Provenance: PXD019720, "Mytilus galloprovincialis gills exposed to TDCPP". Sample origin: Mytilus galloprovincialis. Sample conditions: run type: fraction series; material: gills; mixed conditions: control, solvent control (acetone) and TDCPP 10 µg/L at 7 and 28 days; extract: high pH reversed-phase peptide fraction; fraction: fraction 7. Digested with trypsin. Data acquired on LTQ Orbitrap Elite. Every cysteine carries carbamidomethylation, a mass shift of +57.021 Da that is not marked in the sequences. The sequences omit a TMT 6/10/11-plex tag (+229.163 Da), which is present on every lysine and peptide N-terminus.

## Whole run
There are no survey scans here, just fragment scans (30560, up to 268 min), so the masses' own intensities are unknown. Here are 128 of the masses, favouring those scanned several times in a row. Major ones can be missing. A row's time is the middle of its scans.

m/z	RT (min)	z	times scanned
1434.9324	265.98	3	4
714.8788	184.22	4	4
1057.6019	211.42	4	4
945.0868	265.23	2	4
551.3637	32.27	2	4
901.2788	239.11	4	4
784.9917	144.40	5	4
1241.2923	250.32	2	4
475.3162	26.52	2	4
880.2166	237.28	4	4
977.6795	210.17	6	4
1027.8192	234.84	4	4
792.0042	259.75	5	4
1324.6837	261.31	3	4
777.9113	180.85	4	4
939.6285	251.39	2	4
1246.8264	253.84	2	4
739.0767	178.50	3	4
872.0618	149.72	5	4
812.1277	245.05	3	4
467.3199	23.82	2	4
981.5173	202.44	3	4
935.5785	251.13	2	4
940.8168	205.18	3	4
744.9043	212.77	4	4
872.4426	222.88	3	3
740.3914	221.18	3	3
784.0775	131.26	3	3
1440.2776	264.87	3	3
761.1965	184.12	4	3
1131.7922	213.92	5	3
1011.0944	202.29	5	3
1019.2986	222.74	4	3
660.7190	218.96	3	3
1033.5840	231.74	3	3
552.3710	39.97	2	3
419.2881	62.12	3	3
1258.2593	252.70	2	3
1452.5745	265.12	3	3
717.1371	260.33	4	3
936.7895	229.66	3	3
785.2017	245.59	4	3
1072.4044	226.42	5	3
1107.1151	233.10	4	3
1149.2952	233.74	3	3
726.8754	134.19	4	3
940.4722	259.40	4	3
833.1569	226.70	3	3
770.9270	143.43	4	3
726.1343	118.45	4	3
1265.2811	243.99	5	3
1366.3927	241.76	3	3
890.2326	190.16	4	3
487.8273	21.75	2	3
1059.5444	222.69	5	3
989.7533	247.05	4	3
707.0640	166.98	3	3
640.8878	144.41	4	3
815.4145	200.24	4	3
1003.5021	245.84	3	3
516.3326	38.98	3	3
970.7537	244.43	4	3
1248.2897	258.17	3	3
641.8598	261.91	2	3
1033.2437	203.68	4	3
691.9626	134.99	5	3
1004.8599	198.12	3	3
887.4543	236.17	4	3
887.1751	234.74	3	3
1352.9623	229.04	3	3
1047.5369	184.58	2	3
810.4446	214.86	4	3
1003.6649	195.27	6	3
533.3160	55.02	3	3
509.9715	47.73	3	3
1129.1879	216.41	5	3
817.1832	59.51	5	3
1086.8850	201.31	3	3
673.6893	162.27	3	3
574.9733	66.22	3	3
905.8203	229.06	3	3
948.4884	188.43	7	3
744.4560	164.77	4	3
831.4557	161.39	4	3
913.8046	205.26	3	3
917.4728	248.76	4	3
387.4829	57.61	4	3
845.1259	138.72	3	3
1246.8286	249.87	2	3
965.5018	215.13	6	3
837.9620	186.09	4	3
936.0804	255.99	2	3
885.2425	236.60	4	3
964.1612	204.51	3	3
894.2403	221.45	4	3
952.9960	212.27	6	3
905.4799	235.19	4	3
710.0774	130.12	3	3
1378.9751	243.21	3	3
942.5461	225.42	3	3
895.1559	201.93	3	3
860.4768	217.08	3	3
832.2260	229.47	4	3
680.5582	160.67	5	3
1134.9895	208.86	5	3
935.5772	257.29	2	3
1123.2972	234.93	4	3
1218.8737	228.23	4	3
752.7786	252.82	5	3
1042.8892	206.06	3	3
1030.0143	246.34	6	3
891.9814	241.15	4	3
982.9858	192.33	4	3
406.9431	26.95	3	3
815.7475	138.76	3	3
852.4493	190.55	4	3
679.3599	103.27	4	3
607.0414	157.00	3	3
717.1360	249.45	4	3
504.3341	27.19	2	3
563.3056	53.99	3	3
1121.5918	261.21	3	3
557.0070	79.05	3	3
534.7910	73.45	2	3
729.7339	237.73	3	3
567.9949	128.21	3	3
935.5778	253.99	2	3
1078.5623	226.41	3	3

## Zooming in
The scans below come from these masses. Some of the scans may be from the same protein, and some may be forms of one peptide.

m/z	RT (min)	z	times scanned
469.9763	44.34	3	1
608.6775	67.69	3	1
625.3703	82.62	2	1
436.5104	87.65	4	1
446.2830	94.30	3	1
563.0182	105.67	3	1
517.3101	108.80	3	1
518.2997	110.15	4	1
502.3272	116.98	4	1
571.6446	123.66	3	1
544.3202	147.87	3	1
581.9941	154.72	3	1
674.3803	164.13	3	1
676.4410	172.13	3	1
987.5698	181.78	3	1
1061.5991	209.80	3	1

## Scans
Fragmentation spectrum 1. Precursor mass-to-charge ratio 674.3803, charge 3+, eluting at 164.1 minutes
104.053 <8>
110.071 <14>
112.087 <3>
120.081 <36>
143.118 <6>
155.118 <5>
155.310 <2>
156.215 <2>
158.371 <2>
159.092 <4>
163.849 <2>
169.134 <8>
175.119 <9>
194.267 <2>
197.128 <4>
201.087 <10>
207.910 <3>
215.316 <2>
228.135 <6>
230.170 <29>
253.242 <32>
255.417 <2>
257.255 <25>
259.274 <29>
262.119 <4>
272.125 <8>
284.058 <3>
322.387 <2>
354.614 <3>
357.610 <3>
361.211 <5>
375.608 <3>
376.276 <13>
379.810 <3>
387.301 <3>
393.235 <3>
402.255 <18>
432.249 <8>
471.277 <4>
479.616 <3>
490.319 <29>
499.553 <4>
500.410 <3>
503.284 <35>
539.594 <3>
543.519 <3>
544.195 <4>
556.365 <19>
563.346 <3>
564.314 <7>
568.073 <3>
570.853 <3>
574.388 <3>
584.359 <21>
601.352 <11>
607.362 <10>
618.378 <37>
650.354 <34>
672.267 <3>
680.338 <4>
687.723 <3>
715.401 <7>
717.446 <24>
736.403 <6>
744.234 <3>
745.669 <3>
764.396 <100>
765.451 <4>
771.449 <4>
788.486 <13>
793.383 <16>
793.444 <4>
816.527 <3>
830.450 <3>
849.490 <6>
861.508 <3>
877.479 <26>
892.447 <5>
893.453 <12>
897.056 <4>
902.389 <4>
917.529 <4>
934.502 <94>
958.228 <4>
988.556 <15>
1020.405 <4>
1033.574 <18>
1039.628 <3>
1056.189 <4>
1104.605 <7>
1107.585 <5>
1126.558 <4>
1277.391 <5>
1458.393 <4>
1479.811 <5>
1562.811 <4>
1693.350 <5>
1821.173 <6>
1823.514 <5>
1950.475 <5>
Fragment matches: 376.276 = y1, 490.319 = y2, 618.378 = y3, 717.446 = y4, 788.486 = y5, 917.529 = y6, 988.556 = y7, 361.211 = b1, 432.249 = b2, 503.284 = b3, 650.354 = b4, 764.396 = b5, 877.479 = b6, 934.502 = b7, 1033.574 = b8, 1104.605 = b9, 601.352 = y3-NH3, 771.449 = y5-NH3, 564.314 = y9-NH3++, 736.403 = a5, 849.490 = a6, 201.087 = int(AE), 228.135 = int(NL), 262.119 = int(FN), 272.125 = int(AEA), 104.053 = imm(M), 120.081 = imm(F), 230.170 = intact tag
Peptide candidates:
- MAAFNLGVAEAVQNK | 99%

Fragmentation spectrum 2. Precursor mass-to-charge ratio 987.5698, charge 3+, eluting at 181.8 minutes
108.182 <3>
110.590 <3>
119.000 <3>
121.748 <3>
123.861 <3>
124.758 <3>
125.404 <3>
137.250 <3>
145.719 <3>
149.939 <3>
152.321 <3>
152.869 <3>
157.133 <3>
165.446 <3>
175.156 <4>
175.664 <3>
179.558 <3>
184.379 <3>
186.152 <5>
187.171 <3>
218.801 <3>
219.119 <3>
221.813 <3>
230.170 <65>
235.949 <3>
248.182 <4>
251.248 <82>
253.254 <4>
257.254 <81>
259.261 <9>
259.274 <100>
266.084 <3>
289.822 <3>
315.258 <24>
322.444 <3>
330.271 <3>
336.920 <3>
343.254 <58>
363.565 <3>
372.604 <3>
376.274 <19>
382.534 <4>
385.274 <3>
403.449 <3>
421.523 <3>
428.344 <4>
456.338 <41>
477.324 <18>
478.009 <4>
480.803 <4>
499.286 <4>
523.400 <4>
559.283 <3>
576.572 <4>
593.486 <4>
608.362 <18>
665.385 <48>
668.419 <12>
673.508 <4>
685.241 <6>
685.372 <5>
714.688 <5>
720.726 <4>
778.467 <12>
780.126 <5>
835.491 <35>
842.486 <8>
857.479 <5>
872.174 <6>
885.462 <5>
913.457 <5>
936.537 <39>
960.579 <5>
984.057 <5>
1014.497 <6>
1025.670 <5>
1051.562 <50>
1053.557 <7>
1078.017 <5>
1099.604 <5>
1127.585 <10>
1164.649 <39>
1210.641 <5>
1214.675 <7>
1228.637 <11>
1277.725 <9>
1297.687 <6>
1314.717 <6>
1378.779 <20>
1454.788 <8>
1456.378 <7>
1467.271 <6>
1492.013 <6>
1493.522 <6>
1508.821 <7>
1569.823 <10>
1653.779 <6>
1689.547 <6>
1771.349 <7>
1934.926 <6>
Fragment matches: 376.274 = y1, 477.324 = y2, 608.362 = y3, 665.385 = y4, 778.467 = y5, 835.491 = y6, 936.537 = y7, 1051.562 = y8, 1164.649 = y9, 1277.725 = y10, 1378.779 = y11, 343.254 = b1, 456.338 = b2, 668.419 = b4, 1025.670 = b5, 842.486 = b11++, 315.258 = a1, 428.344 = a2, 685.372 = int(PDKD), 913.457 = int(PDKDNN), 230.170 = intact tag
Peptide candidates:
- IIPDKDNNTLTIIDTGIGMTK | 99%

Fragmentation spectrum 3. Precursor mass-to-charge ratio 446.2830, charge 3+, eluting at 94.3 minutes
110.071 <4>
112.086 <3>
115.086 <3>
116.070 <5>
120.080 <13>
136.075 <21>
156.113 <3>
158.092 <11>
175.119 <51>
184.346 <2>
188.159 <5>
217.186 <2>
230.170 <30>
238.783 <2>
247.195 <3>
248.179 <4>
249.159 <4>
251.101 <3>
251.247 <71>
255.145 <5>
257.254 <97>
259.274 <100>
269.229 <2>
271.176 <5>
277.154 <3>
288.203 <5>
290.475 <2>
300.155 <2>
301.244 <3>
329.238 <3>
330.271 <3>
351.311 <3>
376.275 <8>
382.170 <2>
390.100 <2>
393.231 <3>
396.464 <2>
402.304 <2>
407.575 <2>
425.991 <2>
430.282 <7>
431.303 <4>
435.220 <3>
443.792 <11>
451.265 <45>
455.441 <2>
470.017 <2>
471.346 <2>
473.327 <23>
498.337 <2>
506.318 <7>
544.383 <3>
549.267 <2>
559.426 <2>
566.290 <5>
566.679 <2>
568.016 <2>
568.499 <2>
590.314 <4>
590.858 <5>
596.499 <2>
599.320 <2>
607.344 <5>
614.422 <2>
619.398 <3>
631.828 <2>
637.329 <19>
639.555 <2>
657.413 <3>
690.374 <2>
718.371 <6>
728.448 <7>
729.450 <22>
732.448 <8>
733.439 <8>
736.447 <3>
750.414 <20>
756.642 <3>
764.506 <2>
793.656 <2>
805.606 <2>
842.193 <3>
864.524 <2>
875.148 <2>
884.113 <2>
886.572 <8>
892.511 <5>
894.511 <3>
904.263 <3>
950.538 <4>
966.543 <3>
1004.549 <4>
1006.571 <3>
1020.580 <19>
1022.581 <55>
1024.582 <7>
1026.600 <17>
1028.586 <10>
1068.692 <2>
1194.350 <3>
Fragment matches: 175.119 = y1, 288.203 = y2, 451.265 = y3, 566.290 = y4, 637.329 = y5, 750.414 = y6, 886.572 = b4, 443.792 = b4++, 158.092 = y1-NH3, 271.176 = y2-NH3, 549.267 = y4-NH3, 559.426 = a1, 300.155 = int(IAD), 112.086 = imm(R-NH3), 136.075 = imm(Y), 230.170 = intact tag
Peptide candidates:
- KIADYLR | 99%

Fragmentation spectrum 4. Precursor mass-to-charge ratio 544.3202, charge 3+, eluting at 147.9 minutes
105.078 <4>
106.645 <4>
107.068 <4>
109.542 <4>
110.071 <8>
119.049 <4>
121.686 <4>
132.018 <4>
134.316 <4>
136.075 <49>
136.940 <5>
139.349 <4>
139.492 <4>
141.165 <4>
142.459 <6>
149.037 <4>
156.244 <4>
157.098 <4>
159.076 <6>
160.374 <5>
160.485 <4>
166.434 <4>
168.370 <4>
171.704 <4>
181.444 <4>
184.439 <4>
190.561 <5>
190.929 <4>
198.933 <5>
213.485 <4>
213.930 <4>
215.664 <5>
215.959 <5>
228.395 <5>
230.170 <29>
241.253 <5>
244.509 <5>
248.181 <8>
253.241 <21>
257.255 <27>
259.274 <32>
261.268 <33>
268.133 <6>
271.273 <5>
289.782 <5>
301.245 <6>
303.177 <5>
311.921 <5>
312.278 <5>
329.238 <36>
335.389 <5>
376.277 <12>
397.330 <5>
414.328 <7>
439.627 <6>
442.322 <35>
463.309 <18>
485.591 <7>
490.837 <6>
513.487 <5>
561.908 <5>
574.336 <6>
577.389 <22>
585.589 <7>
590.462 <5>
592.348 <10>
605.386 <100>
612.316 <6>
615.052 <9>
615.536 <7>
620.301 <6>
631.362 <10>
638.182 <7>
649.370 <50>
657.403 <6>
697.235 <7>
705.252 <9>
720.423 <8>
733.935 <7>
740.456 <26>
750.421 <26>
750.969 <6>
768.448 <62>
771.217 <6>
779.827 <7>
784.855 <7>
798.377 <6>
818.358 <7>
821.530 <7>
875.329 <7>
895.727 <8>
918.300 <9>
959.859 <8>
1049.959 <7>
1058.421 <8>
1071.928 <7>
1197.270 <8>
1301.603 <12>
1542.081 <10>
Fragment matches: 376.277 = y1, 463.309 = y2, 592.348 = y3, 649.370 = y4, 750.421 = y5, 329.238 = b1, 442.322 = b2, 605.386 = b3, 768.448 = b4, 574.336 = y3-H2O, 631.362 = y4-H2O, 301.245 = a1, 414.328 = a2, 577.389 = a3, 740.456 = a4, 159.076 = int(TG), 136.075 = imm(Y), 230.170 = intact tag
Peptide candidates:
- VIYYITGESK | 99%

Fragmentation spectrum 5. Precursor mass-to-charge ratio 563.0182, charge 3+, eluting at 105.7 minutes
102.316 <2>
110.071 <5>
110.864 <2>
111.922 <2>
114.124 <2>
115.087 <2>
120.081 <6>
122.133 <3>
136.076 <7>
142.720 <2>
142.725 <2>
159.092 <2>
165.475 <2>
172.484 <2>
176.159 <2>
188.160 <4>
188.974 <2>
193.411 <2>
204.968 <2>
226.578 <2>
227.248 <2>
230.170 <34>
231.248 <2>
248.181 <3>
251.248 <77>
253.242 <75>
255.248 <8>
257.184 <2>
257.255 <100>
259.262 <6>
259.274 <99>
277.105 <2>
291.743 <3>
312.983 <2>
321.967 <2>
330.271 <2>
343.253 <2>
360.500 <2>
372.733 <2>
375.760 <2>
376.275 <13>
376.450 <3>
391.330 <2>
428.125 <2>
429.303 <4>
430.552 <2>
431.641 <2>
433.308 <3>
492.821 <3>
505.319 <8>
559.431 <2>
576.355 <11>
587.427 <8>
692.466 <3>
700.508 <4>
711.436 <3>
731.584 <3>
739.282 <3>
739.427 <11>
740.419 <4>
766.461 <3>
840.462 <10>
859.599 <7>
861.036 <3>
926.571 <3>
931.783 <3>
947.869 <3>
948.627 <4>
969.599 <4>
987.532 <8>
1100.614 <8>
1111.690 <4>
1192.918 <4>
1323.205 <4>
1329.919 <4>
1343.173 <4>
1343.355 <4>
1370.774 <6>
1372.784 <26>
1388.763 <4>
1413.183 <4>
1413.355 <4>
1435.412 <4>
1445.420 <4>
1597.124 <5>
Fragment matches: 376.275 = y1, 505.319 = y2, 576.355 = y3, 840.462 = y5, 987.532 = y6, 1100.614 = y7, 587.427 = b1, 700.508 = b2, 948.627 = b4, 1111.690 = b5, 559.431 = a1, 120.081 = imm(F), 136.076 = imm(Y), 230.170 = intact tag
Peptide candidates:
- KIFTYAEK | 90%

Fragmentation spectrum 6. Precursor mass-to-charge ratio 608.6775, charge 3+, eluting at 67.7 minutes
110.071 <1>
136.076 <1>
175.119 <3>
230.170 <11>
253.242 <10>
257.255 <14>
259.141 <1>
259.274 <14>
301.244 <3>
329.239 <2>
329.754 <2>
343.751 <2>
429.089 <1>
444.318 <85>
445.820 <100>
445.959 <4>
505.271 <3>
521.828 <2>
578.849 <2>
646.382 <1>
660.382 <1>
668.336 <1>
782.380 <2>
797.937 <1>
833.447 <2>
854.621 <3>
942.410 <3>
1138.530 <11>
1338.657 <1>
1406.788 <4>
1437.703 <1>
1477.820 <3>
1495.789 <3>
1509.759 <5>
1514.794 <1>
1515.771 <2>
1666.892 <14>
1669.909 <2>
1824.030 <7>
Fragment matches: 175.119 = y1, 505.271 = y5, 668.336 = y6, 782.380 = y7, 942.410 = y8, 1138.530 = y10, 1495.789 = y11, 329.239 = b1, 343.751 = b2++, 521.828 = b5++, 578.849 = b6++, 660.382 = b7++, 1406.788 = b8, 1477.820 = b9, 259.141 = y2-NH3, 301.244 = a1, 1824.030 = precursor, 136.076 = imm(Y), 230.170 = intact tag
Peptide candidates:
- VKPVCNYSAATR | 90%

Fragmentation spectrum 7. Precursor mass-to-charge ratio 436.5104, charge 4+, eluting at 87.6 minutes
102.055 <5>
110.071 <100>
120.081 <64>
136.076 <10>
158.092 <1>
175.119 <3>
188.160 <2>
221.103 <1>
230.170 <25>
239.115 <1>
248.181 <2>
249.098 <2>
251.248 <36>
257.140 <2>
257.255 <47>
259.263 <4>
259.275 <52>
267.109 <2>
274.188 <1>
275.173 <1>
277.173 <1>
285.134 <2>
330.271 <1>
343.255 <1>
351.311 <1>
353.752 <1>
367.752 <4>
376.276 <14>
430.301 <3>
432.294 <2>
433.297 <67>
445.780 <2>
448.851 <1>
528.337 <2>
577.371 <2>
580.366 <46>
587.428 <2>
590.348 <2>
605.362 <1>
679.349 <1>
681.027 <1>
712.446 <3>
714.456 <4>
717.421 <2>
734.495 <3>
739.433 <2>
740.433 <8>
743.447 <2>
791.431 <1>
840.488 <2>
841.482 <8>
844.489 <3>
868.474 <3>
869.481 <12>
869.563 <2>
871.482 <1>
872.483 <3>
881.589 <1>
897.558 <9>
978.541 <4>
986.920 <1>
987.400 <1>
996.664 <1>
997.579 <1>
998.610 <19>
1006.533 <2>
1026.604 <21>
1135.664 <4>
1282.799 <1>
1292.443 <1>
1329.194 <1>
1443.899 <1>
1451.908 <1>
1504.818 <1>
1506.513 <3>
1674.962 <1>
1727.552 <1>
Fragment matches: 376.276 = y1, 433.297 = y2, 580.366 = y3, 717.421 = y4, 587.428 = b1, 734.495 = b2, 367.752 = b2++, 897.558 = b3, 1026.604 = b4, 869.563 = a3, 998.610 = a4, 239.115 = int(EH-CO), 249.098 = int(EH-H2O), 257.140 = int(HF-CO), 267.109 = int(EH), 285.134 = int(HF), 102.055 = imm(E), 110.071 = imm(H), 120.081 = imm(F), 136.076 = imm(Y), 230.170 = intact tag
Peptide candidates:
- KFYEHFGK | 99%

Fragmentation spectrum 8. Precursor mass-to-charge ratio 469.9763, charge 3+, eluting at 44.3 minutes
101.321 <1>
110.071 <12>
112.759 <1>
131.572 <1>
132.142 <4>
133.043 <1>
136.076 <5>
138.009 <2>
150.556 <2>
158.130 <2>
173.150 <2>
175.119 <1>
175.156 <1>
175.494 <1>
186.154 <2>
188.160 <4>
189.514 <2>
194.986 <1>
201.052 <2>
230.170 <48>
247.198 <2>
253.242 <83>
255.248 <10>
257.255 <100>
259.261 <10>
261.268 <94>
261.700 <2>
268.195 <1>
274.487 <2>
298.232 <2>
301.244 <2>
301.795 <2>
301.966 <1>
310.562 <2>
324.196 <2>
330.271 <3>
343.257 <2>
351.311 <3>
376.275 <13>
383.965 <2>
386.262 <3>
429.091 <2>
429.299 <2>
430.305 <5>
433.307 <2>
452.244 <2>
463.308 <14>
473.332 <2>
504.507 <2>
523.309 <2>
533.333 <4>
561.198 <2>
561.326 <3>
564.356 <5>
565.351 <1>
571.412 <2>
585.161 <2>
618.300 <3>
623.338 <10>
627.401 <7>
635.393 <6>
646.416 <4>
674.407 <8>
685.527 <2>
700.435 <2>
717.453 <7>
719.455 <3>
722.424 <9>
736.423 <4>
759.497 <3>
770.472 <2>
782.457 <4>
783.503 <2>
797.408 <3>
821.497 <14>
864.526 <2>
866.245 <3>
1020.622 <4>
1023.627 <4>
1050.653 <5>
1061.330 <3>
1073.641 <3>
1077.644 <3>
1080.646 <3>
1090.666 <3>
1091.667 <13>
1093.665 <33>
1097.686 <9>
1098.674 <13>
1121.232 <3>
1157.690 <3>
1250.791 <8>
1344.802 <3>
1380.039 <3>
Fragment matches: 376.275 = y1, 463.308 = y2, 564.356 = y3, 635.393 = y4, 722.424 = y5, 821.497 = y6, 230.170 = intact tag
Peptide candidates:
- KVSATSK | 90%

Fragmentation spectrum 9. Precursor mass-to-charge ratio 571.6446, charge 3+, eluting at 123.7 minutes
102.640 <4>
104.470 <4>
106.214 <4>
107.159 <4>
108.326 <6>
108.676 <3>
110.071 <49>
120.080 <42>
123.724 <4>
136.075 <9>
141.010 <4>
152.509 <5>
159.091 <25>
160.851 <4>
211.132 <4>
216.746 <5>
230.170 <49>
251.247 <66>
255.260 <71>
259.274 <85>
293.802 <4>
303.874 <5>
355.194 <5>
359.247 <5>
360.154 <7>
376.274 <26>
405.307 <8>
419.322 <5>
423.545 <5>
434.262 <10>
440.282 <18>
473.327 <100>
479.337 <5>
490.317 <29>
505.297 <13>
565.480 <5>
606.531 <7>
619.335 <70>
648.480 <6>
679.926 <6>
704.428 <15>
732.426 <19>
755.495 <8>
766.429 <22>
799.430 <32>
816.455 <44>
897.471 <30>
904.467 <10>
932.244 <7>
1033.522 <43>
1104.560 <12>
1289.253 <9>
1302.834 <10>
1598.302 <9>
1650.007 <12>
Fragment matches: 376.274 = y1, 490.317 = y2, 766.429 = y4, 897.471 = y5, 816.455 = b5, 359.247 = y1-NH3, 440.282 = b2-NH3, 799.430 = b5-NH3, 360.154 = int(PFD), 120.080 = imm(F), 230.170 = intact tag
Peptide candidates:
- RAPFDMFENK | 90%

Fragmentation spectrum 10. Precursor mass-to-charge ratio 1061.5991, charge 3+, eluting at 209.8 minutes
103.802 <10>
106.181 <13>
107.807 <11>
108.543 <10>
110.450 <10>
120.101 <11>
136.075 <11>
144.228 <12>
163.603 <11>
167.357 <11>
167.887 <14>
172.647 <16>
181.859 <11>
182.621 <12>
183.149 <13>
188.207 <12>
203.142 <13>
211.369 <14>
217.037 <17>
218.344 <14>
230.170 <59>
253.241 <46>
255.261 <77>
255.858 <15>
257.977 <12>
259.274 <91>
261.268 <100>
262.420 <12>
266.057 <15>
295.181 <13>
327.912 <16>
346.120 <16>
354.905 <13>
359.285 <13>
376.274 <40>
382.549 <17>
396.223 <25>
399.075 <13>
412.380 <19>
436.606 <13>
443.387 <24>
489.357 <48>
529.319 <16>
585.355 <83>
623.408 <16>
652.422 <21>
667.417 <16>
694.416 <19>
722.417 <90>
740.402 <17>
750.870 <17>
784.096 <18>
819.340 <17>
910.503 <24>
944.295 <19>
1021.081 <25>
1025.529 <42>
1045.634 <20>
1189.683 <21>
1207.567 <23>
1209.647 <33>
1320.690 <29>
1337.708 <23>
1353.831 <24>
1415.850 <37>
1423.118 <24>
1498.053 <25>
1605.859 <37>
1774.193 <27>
Fragment matches: 376.274 = y1, 489.357 = y2, 652.422 = y3, 910.503 = y5, 1025.529 = y6, 1209.647 = y8, 1337.708 = y9, 585.355 = b3, 722.417 = b4, 1045.634 = b7, 1189.683 = b9, 1415.850 = b11, 1320.690 = y9-NH3, 694.416 = a4, 396.223 = int(PGLQ), 136.075 = imm(Y), 230.170 = intact tag
Peptide candidates:
- QVQHPLLSGLLYPGLQALDEEYLK | 99%

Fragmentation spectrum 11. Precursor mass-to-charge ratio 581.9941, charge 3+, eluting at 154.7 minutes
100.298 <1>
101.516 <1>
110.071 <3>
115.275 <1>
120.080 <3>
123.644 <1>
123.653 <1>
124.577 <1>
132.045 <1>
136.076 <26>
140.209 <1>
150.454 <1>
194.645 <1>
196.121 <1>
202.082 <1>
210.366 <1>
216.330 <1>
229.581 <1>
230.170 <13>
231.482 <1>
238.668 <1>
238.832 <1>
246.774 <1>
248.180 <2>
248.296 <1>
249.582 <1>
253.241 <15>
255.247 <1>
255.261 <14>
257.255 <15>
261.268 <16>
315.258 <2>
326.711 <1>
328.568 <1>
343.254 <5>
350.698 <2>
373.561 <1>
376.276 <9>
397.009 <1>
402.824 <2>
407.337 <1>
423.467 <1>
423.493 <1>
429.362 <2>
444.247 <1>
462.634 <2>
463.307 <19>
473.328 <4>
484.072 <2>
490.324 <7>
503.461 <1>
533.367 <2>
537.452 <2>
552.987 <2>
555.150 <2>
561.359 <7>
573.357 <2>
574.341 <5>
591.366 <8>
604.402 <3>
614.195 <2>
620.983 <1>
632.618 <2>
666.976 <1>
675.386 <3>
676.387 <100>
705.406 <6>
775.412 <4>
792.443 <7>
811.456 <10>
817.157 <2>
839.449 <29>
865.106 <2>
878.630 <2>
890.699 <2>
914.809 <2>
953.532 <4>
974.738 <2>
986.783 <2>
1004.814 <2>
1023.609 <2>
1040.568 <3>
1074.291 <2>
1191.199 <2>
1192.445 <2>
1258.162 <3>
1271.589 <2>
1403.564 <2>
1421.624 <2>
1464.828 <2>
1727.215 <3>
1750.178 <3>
Fragment matches: 376.276 = y1, 463.307 = y2, 591.366 = y3, 705.406 = y4, 792.443 = y5, 343.254 = b1, 490.324 = b2, 561.359 = b3, 676.387 = b4, 839.449 = b5, 573.357 = y3-H2O, 574.341 = y3-NH3, 775.412 = y5-NH3, 315.258 = a1, 533.367 = a3, 811.456 = a5, 202.082 = int(SN), 120.080 = imm(F), 136.076 = imm(Y), 230.170 = intact tag
Peptide candidates:
- LFADYLSNQSK | 99%

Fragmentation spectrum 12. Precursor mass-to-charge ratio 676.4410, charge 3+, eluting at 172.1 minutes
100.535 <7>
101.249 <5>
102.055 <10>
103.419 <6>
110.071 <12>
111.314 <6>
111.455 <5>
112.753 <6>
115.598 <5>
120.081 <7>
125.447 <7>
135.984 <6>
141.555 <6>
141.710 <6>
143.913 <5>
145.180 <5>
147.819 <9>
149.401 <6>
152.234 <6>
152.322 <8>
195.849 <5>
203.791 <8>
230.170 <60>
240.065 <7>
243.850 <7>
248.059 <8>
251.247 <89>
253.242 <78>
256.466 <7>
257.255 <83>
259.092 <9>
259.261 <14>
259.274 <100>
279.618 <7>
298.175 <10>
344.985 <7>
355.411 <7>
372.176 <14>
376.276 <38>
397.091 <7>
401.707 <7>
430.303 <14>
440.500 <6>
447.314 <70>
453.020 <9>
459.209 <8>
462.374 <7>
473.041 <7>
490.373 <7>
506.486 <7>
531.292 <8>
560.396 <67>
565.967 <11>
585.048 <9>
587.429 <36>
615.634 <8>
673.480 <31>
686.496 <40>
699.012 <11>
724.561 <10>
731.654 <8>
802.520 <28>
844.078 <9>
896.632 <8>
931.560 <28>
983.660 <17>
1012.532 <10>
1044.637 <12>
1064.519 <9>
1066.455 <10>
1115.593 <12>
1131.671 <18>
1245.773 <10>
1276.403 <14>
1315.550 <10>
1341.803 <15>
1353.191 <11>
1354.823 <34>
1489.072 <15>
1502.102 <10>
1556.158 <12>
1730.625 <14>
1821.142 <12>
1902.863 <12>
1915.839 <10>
Fragment matches: 376.276 = y1, 447.314 = y2, 560.396 = y3, 673.480 = y4, 802.520 = y5, 931.560 = y6, 1044.637 = y7, 1131.671 = y8, 1341.803 = y10, 587.429 = b1, 686.496 = b2, 896.632 = b4, 983.660 = b5, 1354.823 = b8, 298.175 = int(PLS), 372.176 = int(LEE), 459.209 = int(SLEE), 102.055 = imm(E), 230.170 = intact tag
Peptide candidates:
- KVPLSLEELLAK | 99%

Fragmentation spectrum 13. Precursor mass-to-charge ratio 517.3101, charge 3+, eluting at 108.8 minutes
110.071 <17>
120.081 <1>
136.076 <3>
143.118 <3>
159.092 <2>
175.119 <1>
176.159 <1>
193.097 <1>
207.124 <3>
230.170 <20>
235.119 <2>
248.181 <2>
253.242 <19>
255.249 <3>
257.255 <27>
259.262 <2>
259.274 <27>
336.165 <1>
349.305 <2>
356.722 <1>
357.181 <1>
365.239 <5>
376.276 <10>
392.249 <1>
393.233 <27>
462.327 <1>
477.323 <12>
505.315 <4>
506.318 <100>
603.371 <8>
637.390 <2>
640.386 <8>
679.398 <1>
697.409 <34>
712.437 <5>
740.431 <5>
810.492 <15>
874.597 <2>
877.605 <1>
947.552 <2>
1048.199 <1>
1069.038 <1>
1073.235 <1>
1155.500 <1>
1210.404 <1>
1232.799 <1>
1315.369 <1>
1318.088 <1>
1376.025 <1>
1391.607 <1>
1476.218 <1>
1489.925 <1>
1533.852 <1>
Fragment matches: 376.276 = y1, 477.323 = y2, 640.386 = y3, 697.409 = y4, 810.492 = y5, 947.552 = y6, 393.233 = b1, 506.318 = b2, 603.371 = b3, 740.431 = b4, 679.398 = y4-H2O, 365.239 = a1, 712.437 = a4, 207.124 = int(PH-CO), 235.119 = int(PH), 110.071 = imm(H), 136.076 = imm(Y), 230.170 = intact tag
Peptide candidates:
- YLPHLGYTK | 99%

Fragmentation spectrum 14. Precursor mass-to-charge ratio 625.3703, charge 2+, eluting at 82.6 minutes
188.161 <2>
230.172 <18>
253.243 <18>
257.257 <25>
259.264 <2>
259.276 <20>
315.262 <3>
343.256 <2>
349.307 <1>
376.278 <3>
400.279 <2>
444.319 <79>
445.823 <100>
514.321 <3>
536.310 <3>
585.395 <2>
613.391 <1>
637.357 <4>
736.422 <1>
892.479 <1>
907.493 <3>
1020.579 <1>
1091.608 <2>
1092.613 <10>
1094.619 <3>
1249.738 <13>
Fragment matches: 376.278 = y1, 536.310 = y2, 637.357 = y3, 736.422 = y4, 907.493 = y6, 343.256 = b1, 400.279 = b2, 514.321 = b3, 613.391 = b4, 315.262 = a1, 585.395 = a4, 1249.738 = precursor, 230.172 = intact tag
Peptide candidates:
- LGNVTCK | 90%

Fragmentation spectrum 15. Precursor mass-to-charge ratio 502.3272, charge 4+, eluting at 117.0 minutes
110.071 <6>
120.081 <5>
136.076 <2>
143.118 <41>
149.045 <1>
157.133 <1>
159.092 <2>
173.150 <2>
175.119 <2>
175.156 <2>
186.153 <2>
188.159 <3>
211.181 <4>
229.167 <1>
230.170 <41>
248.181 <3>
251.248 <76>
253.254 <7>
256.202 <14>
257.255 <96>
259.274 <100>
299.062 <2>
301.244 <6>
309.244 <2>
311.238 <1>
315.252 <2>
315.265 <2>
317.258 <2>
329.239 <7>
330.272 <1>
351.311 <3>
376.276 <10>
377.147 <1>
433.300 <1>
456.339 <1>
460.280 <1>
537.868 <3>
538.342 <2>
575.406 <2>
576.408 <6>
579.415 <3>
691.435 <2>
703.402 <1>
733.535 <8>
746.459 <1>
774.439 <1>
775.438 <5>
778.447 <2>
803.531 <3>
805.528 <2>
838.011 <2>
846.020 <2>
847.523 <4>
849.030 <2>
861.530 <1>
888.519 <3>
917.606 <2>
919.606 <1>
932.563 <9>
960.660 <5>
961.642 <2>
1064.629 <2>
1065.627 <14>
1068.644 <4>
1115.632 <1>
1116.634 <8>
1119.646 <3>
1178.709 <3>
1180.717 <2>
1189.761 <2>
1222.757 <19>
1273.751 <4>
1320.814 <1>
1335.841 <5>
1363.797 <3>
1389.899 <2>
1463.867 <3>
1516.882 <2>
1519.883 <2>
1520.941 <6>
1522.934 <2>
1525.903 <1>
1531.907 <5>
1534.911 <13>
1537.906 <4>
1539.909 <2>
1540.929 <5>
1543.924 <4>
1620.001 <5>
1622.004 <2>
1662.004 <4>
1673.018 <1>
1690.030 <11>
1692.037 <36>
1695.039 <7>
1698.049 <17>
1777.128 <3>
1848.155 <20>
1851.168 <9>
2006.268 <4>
Fragment matches: 376.276 = y1, 733.535 = y2, 961.642 = y4, 537.868 = y5++, 1189.761 = y6, 329.239 = b1, 460.280 = b2, 932.563 = b4, 1273.751 = b7, 301.244 = a1, 230.170 = intact tag
Peptide candidates:
- VMKDILDKK | 90%

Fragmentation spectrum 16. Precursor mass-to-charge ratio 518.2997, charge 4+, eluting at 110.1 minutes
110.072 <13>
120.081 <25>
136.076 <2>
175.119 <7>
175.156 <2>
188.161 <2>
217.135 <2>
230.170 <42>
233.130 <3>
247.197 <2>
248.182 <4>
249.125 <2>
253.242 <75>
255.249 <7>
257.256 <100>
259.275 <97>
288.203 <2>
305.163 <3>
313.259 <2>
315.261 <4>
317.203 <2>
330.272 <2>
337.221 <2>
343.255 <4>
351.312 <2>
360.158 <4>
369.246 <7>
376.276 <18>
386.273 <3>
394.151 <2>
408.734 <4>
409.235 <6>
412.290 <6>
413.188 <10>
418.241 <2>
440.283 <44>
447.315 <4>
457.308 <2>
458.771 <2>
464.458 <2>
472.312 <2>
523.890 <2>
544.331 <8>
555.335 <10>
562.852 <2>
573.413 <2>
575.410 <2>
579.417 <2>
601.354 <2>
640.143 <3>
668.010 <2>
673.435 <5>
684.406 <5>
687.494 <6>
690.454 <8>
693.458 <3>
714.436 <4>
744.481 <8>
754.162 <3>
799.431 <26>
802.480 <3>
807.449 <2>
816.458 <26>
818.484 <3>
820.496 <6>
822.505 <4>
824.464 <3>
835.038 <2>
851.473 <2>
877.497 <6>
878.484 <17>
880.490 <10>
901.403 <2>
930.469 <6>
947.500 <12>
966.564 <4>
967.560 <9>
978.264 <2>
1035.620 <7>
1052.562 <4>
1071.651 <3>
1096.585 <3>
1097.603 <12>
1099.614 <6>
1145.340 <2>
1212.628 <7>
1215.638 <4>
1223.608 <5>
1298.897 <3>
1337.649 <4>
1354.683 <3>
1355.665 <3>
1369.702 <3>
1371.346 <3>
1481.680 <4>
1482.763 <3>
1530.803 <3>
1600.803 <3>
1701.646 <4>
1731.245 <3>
Fragment matches: 376.276 = y1, 807.449 = y9++, 386.273 = b1, 457.308 = b2, 816.458 = b5, 408.734 = b5++, 947.500 = b6, 1223.608 = b8, 1337.649 = b9, 440.283 = b2-NH3, 684.406 = b4-NH3, 799.431 = b5-NH3, 930.469 = b6-NH3, 360.158 = int(PFD), 601.354 = int(ENK), 120.081 = imm(F), 230.170 = intact tag
Peptide candidates:
- RAPFDMFENKK | 99%

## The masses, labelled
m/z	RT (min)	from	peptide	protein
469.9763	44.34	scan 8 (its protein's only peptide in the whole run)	KVSATSK	Bardet-Biedl syndrome 9 protein (A0A8B6H0Y5) (rests on one peptide)
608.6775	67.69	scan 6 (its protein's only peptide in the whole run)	VKPVCNYSAATR	RNA helicase (A0A8B6FUX1) (rests on one peptide)
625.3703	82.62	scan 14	LGNVTCK	Tyrosine--tRNA ligase (A0A8B6CQ86)
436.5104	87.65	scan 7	KFYEHFGK	hsp90-2
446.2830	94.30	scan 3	KIADYLR	hsp90-2
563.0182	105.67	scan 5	KIFTYAEK	Tyrosine--tRNA ligase (A0A8B6CQ86)
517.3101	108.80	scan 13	YLPHLGYTK	Tyrosine--tRNA ligase (A0A8B6CQ86)
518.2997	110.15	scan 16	RAPFDMFENKK	hsp90-2
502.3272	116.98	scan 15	VMKDILDKK	hsp90-2
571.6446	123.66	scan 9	RAPFDMFENK	hsp90-2
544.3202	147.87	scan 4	VIYYITGESK	hsp90-2
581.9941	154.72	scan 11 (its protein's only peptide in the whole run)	LFADYLSNQSK	Coatomer subunit epsilon (A0A8B6C541) (rests on one peptide)
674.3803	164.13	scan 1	MAAFNLGVAEAVQNK	CCDC81 HU domain-containing protein (A0A8B6F1W6)
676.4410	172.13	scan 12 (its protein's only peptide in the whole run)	KVPLSLEELLAK	RNA helicase (A0A8B6G3I6) (rests on one peptide)
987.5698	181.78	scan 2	IIPDKDNNTLTIIDTGIGMTK	hsp90-2
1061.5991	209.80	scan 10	QVQHPLLSGLLYPGLQALDEEYLK	Tyrosine--tRNA ligase (A0A8B6CQ86)

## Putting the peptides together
- Scans 2, 3, 4, 7, 9, 15 and 16: 7 peptides of Heat shock protein 90 (hsp90-2, C0Z203). These scans cover residues 76-96, 338-348, 428-435, 450-456, 482-491 and 566-574 of its 722 residues.
- Scans 5, 10, 13 and 14: 4 peptides of Tyrosine--tRNA ligase (MGAL_10B057028, A0A8B6CQ86). These scans cover residues 158-181, 193-209 and 515-521 of its 529 residues.